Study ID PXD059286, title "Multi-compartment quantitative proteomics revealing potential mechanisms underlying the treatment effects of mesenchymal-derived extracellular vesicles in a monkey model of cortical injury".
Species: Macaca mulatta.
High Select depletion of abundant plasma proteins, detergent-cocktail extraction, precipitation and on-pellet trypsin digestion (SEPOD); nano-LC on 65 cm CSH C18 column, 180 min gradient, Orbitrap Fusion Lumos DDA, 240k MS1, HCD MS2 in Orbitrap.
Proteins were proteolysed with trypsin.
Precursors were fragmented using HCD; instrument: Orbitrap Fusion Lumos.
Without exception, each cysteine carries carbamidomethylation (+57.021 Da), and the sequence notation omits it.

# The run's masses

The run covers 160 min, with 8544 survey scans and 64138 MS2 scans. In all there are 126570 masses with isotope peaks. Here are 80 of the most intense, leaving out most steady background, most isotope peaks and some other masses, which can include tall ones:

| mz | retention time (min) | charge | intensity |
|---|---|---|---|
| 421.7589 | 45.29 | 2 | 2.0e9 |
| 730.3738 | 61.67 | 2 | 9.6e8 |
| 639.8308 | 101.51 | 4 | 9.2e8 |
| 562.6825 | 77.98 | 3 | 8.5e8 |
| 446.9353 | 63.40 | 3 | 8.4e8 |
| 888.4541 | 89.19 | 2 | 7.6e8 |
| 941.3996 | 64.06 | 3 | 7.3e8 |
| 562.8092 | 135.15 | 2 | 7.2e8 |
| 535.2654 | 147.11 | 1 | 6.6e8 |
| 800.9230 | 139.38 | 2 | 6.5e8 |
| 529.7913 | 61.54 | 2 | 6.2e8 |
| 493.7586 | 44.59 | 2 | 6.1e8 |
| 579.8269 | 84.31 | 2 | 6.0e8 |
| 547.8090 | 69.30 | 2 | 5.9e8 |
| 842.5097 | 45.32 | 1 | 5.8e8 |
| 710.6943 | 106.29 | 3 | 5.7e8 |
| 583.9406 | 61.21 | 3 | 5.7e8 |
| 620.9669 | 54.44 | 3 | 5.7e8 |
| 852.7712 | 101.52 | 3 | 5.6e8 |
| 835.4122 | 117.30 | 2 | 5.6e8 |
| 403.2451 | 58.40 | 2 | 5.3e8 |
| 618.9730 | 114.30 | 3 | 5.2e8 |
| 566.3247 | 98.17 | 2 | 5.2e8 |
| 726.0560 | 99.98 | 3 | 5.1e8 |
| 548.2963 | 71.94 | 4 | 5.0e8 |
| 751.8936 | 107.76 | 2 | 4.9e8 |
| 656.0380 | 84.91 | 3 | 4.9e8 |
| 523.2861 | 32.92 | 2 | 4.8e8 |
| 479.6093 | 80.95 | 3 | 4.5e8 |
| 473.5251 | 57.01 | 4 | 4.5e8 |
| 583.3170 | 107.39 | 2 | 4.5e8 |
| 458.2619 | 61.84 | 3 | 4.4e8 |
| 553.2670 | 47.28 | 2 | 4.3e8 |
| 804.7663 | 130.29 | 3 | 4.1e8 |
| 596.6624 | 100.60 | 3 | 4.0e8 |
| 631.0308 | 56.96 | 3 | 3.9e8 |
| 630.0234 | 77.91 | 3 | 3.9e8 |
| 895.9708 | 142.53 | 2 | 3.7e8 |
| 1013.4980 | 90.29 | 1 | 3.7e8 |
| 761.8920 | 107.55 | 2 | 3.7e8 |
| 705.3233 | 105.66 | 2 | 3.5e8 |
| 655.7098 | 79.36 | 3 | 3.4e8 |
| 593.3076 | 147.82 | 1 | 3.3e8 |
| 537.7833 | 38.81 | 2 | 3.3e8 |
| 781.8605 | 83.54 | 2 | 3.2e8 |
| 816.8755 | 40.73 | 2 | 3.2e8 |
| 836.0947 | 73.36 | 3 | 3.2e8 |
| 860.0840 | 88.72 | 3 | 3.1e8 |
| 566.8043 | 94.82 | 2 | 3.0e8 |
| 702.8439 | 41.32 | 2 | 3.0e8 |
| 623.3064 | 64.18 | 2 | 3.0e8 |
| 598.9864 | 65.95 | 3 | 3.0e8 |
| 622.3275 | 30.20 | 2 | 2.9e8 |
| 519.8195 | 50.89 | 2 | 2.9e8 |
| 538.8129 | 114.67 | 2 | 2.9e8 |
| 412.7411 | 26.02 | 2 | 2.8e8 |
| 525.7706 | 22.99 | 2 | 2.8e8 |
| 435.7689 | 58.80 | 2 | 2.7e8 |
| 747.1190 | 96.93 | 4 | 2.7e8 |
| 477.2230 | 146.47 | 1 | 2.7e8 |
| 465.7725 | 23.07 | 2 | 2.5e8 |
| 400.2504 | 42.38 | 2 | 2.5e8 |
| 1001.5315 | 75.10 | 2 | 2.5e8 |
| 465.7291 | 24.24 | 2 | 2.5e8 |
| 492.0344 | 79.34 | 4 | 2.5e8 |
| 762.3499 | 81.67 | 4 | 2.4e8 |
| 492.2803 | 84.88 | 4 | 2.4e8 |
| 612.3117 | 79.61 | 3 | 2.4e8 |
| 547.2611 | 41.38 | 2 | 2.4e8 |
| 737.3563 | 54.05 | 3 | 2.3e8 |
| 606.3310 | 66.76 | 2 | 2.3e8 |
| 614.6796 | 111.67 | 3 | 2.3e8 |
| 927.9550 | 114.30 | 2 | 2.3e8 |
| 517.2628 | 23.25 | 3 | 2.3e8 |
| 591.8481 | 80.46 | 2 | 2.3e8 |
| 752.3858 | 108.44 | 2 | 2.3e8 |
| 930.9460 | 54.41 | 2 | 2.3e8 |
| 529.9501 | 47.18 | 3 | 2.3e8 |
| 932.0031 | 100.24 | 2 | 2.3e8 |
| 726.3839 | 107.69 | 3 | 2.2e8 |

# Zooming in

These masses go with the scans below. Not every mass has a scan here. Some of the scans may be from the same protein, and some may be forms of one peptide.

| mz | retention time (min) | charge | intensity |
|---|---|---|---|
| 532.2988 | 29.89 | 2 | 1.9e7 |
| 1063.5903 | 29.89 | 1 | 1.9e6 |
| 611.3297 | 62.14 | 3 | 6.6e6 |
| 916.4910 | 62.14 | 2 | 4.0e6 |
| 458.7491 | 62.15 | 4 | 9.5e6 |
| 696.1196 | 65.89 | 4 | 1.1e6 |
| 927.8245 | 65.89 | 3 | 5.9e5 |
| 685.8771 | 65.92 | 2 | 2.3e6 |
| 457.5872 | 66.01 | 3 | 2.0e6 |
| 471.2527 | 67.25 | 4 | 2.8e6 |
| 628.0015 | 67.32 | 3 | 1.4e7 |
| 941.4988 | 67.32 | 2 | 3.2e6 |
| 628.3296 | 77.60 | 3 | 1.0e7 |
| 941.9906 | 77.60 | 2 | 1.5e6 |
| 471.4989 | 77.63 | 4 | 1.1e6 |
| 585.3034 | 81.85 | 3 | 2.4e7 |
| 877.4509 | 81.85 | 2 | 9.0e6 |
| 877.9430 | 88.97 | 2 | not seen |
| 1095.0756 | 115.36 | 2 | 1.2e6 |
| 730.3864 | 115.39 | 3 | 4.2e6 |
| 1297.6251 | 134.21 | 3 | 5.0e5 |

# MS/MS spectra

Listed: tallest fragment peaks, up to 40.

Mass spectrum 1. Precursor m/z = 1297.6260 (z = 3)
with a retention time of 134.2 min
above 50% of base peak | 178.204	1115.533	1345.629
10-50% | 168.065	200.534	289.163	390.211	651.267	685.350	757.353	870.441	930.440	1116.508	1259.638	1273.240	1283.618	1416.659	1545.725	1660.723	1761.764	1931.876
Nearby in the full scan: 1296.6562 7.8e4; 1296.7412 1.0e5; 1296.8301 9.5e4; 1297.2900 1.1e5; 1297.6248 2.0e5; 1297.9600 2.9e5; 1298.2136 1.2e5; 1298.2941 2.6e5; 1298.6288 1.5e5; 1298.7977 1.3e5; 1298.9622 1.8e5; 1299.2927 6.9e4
Peaks accounted for: y3 (289.163) | y4 (390.211) | b7 (757.353) | b8 (870.441) | y8 (930.440) | y10 (1115.533) | b12 (1283.618) | y12 (1345.629) | y13 (1416.659) | y14 (1545.725) | y15 (1660.723) | y16 (1761.764) | y18 (1931.876)
First choice: NAEENKAIQDVAKDTAFLGITDEATEGQFMYVTGGR at M+1 (90%)

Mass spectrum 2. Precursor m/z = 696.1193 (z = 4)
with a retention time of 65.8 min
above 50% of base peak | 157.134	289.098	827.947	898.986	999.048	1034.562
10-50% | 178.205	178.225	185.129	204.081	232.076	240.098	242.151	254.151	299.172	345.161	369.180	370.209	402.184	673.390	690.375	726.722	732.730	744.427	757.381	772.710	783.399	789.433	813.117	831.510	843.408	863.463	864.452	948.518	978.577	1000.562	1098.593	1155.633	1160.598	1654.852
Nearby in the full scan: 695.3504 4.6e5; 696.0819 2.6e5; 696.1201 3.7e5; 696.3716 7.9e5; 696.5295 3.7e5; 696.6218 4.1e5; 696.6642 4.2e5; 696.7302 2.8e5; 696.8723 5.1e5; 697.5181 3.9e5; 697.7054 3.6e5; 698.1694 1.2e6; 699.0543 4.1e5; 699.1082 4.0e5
Peaks accounted for: a2 (157.134) | b2 (185.129) | int. CA-CO (204.081) | int. CA (232.076) | int. LQ (242.151) | int. CAG (289.098) | int. GLQ (299.172) | b3 (345.161) | int. AGLQ (370.209) | int. LCAG (402.184) | y6 (673.390) | y21+++ (732.730) | y7 (744.427) | y23+++ (789.433) | y24+++ (813.117) | y15++ (827.947) | y16++ (863.463) | y17++ (898.986) | y18++ (948.518) | y19++ (999.048) | y20++ (1034.562) | y21++ (1098.593)
First choice: ALCAGLQATVAAPKNAEENKAIQDVAK (90%)

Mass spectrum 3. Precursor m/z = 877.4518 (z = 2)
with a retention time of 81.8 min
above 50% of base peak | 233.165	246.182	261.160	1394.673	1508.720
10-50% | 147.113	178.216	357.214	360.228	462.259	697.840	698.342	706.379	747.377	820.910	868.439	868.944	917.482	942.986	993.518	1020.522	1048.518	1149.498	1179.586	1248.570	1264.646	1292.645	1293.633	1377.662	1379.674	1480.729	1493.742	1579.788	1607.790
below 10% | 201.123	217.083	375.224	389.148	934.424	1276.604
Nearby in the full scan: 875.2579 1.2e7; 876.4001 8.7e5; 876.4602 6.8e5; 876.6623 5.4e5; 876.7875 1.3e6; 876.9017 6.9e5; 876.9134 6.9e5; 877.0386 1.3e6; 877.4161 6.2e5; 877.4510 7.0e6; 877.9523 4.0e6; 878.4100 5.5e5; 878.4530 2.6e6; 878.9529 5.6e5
Peaks accounted for: y1 (147.113) | int. VT (201.123) | int. SE (217.083) | a2 (233.165) | y2 (246.182) | b2 (261.160) | y3-H2O (357.214) | b3 (360.228) | y3 (375.224) | y4 (462.259) | y12++ (697.840) | y12++ isotope (698.342) | y6 (706.379) | y13++ (747.377) | y14++ (820.910) | parent-H2O++ (868.439) | parent-NH3++ (868.944) | b8 (917.482) | y8 (993.518) | b9 (1048.518) | y10 (1179.586) | a11 (1264.646) | y11-NH3 (1276.604) | b11 (1292.645) | y11 (1293.633) | b12 (1379.674) | y12 (1394.673) | a13 (1480.729) | y13 (1493.742) | b13 (1508.720) | a14 (1579.788) | b14 (1607.790)
First choice: LFVTNGERMPFSEVK (99%)

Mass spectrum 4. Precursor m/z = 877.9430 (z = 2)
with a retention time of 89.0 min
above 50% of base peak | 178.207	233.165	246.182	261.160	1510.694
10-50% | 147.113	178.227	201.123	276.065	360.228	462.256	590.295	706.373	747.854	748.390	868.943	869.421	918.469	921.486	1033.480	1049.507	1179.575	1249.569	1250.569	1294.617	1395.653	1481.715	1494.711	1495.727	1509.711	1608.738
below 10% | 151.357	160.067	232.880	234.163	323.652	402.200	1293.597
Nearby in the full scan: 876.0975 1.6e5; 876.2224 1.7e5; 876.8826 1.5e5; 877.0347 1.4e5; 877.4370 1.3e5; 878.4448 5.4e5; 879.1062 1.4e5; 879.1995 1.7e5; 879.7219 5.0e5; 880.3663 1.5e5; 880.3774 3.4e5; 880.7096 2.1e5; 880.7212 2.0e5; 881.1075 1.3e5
Against scan 3, this peptide measures about 0.98 Da heavier. Shared peaks include scan 3's b2, b3, y1, y2, y4, y6 and y10. Moved by the same mass: scan 3's b8 to 918.469, b9 to 1049.507, b13 to 1509.711, y11 to 1294.617, y12 to 1395.653.
Peaks accounted for: y1 (147.113) | int. VT (201.123) | a2 (233.165) | y2 (246.182) | b2 (261.160) | b3 (360.228) | y4 (462.256) | y10++ (590.295) | y6 (706.373) | parent-H2O++ (868.943) | parent-NH3++ (869.421) | b8 (918.469) | b9 (1049.507) | y10 (1179.575) | y11 (1294.617) | y12 (1395.653) | a13 (1481.715) | y13 (1494.711) | y13 isotope (1495.727) | b13 (1509.711)
First choice: LFVTN[Deamidated]GERMPFSEVK (99%)

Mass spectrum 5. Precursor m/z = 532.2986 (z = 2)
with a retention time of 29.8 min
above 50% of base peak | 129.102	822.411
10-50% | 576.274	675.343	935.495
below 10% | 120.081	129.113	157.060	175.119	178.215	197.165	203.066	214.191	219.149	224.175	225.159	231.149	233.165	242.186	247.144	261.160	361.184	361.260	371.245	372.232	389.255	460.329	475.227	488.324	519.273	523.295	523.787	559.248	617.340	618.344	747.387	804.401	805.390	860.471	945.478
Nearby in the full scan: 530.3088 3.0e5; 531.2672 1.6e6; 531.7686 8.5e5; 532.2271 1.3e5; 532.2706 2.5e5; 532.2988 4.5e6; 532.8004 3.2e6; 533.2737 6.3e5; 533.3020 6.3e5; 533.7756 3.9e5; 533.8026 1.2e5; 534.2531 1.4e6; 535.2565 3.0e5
Peaks accounted for: imm F (120.081) | imm R (129.113) | y1 (175.119) | a2 (214.191) | int. FV-CO (219.149) | b2-H2O (224.175) | b2-NH3 (225.159) | int. LF-CO (233.165) | b2 (242.186) | int. FV (247.144) | int. LF (261.160) | y3 (361.184) | a3 (361.260) | b3-H2O (371.245) | b3-NH3 (372.232) | b3 (389.255) | a4 (460.329) | y4 (475.227) | b4 (488.324) | parent-H2O++ (523.295) | parent-NH3++ (523.787) | y5-NH3 (559.248) | y5 (576.274) | y6 (675.343) | y7-H2O (804.401) | y7-NH3 (805.390) | y7 (822.411) | y8 (935.495)
First choice: KLFVTNGER (99%)

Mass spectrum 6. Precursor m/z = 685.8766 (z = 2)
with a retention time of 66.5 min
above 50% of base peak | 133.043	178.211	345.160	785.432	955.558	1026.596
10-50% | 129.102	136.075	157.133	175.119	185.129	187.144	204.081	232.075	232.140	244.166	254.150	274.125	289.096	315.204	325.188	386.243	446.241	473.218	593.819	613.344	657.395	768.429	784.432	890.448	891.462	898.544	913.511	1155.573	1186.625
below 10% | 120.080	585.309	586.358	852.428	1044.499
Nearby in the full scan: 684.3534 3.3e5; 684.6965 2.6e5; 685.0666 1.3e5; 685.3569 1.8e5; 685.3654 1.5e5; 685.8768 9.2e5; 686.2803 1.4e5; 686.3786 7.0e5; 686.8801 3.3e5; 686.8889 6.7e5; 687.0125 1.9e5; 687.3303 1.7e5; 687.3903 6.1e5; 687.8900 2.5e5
Peaks accounted for: y1-H2O (129.102) | imm C(cam) (133.043) | a2 (157.133) | b2 (185.129) | int. CA-CO (204.081) | int. CA (232.075) | y2 (244.166) | int. LC (274.125) | int. CAG (289.096) | y3 (315.204) | b3 (345.160) | y4 (386.243) | b5 (473.218) | y12-NH3++ (585.309) | y6 (586.358) | y12++ (593.819) | y7 (657.395) | y8-NH3 (768.429) | y9 (898.544) | y10 (955.558) | y11 (1026.596) | y12 (1186.625)
First choice: ALCAGLQATVAAPK (99%)

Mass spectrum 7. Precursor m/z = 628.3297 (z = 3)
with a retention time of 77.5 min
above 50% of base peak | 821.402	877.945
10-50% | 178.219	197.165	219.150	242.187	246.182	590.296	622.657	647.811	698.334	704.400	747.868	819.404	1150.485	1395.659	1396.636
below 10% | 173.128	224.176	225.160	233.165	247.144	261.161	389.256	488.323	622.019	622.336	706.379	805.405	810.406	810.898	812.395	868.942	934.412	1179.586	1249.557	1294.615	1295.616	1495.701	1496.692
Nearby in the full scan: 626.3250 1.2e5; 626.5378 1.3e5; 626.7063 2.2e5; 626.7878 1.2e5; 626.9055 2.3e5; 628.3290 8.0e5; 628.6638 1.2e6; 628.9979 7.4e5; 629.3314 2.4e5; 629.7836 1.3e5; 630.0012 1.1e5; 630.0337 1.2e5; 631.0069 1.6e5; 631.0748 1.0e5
Compared with scan 4, the neutral mass is about 128.10 Da heavier. Shared peaks include scan 4's y2, y6, y10, y10++, y11 and y12. Shifted by that mass: that scan's b2 to 389.256 (b3 here), b3 to 488.323 (b4 here).
Peaks accounted for: int. FV-CO (219.150) | b2-H2O (224.176) | b2-NH3 (225.160) | int. LF-CO (233.165) | b2 (242.187) | y2 (246.182) | int. FV (247.144) | int. LF (261.161) | b3 (389.256) | b4 (488.323) | y10++ (590.296) | parent-NH3+++ (622.657) | y11++ (647.811) | y12++ (698.334) | b6 (704.400) | y6 (706.379) | y13++ (747.868) | b14-H2O++ (810.406) | b14-NH3++ (810.898) | y14-H2O++ (812.395) | b14++ (819.404) | y14++ (821.402) | b15++ (868.942) | y15++ (877.945) | y10 (1179.586) | y11 (1294.615) | y11 isotope (1295.616) | y12 (1395.659)
First choice: KLFVTN[Deamidated]GERMPFSEVK (99%)

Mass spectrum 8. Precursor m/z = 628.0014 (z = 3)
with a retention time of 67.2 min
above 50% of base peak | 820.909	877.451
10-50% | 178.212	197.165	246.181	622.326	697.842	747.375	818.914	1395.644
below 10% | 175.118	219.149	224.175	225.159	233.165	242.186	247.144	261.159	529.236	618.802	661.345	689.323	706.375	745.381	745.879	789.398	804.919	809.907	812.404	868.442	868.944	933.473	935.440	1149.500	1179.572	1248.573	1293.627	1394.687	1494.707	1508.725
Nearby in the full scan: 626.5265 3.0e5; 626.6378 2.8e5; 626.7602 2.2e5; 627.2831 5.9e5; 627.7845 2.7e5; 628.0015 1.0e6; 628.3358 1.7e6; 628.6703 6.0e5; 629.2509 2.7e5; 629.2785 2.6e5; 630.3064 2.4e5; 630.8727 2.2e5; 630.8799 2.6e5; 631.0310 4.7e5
Against scan 7, this peptide measures about 0.98 Da lighter. Shared peaks include scan 7's b2, y2, y6 and y10. Moved by the same mass, divided by the ion's charge: that scan's b14++ to 818.914, b15++ to 868.442, y11 to 1293.627, y12 to 1394.687, y12++ to 697.842.
Peaks accounted for: int. FV-CO (219.149) | b2-H2O (224.175) | b2-NH3 (225.159) | int. LF-CO (233.165) | b2 (242.186) | y2 (246.181) | int. FV (247.144) | int. LF (261.159) | parent-NH3+++ (622.326) | y12-NH3++ (689.323) | y12++ (697.842) | y6 (706.375) | b13-H2O++ (745.381) | b13-NH3++ (745.879) | y13++ (747.375) | b14-H2O++ (809.907) | y14-NH3++ (812.404) | b14++ (818.914) | y14++ (820.909) | b15++ (868.442) | y15-NH3++ (868.944) | y15++ (877.451) | y10 (1179.572) | y11 (1293.627) | y12 (1394.687)
First choice: KLFVTNGERMPFSEVK (99%)

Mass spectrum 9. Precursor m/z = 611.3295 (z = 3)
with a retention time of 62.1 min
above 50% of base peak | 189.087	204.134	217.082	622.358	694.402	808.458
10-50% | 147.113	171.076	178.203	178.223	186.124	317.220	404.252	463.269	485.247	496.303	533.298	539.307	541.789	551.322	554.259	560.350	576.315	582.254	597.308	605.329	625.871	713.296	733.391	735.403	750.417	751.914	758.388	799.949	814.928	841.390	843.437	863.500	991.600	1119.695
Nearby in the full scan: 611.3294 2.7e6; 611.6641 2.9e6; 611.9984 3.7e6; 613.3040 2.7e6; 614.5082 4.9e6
Peaks accounted for: y1 (147.113) | y2-H2O (186.124) | a2 (189.087) | y2 (204.134) | b2 (217.082) | y3 (317.220) | y4 (404.252) | b8++ (485.247) | y9++ (496.303) | y14+++ (539.307) | b9++ (541.789) | y5 (551.322) | a5 (554.259) | y10++ (560.350) | b5 (582.254) | b10-NH3++ (597.308) | parent-H2O+++ (605.329) | y6 (622.358) | y11++ (625.871) | y12++ (694.402) | b6 (713.296) | y7-NH3 (733.391) | y7 (750.417) | y13++ (751.914) | b13++ (758.388) | y14-NH3++ (799.949) | y14++ (808.458) | b14++ (814.928) | b7 (841.390) | b15++ (843.437) | y8 (863.500) | y9 (991.600) | y10 (1119.695)
First choice: SELDHMKKLQAFSLGK (99%)

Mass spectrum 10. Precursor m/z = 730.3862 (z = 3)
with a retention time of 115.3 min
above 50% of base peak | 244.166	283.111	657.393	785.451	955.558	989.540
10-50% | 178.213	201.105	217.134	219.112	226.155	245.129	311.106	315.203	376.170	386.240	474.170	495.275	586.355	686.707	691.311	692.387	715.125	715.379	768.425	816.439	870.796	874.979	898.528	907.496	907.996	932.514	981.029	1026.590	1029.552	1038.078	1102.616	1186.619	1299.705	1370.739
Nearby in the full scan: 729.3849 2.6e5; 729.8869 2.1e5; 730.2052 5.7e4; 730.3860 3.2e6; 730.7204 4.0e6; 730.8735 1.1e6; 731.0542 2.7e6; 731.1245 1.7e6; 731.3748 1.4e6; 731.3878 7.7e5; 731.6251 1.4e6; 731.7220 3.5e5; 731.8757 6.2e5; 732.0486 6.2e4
Against scan 6, this peptide measures about 818.40 Da heavier. Recurring here: that scan's y3, y4, y6, y7, y9, y10, y11 and y12.
Peaks accounted for: a2 (201.105) | int. PF-CO (217.134) | y2-H2O (226.155) | y2 (244.166) | int. PF (245.129) | y3 (315.203) | b3 (376.170) | y4 (386.240) | y6 (586.355) | y7 (657.393) | y20+++ (686.707) | b6 (691.311) | y8-NH3 (768.425) | y8 (785.451) | y9 (898.528) | y18++ (907.496) | y18++ isotope (907.996) | y10 (955.558) | y19++ (981.029) | y11 (1026.590) | y20++ (1029.552) | y12 (1186.619) | y13 (1299.705) | y14 (1370.739)
First choice: MPFSEVKALCAGLQATVAAPK (99%)

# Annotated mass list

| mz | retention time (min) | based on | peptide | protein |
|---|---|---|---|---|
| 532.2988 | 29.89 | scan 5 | KLFVTNGER | MBL1 |
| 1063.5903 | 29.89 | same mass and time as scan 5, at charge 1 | KLFVTNGER | MBL1 |
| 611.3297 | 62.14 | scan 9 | SELDHMKKLQAFSLGK | MBL1 |
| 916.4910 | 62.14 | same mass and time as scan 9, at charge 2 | SELDHMKKLQAFSLGK | MBL1 |
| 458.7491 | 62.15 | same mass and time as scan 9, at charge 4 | SELDHMKKLQAFSLGK | MBL1 |
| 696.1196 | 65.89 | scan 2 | ALCAGLQATVAAPKNAEENKAIQDVAK | MBL1 |
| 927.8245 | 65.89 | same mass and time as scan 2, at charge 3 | ALCAGLQATVAAPKNAEENKAIQDVAK | MBL1 |
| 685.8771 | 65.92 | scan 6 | ALCAGLQATVAAPK | MBL1 |
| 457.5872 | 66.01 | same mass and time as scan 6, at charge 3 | ALCAGLQATVAAPK | MBL1 |
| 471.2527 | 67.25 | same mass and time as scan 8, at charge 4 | KLFVTNGERMPFSEVK | MBL1 |
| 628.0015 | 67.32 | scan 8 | KLFVTNGERMPFSEVK | MBL1 |
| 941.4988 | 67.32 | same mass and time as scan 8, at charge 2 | KLFVTNGERMPFSEVK | MBL1 |
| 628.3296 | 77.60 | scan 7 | KLFVTN[Deamidated]GERMPFSEVK | MBL1 |
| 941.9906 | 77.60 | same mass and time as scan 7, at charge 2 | KLFVTN[Deamidated]GERMPFSEVK | MBL1 |
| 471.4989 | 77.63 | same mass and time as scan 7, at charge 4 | KLFVTN[Deamidated]GERMPFSEVK | MBL1 |
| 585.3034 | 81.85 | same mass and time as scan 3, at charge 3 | LFVTNGERMPFSEVK | MBL1 |
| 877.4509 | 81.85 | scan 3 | LFVTNGERMPFSEVK | MBL1 |
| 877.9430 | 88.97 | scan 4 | LFVTN[Deamidated]GERMPFSEVK | MBL1 |
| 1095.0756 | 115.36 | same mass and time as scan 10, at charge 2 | MPFSEVKALCAGLQATVAAPK | MBL1 |
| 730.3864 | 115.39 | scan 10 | MPFSEVKALCAGLQATVAAPK | MBL1 |
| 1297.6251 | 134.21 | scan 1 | NAEENKAIQDVAKDTAFLGITDEATEGQFMYVTGGR at M+1 | MBL1 |

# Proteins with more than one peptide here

- Scans 1, 2, 3, 4, 5, 6, 7, 8, 9 and 10: 8 peptides of Mannose-binding protein C (MBL1, A0A5F7ZTL1). These scans cover residues 118-133 and 138-203 of its 275 residues.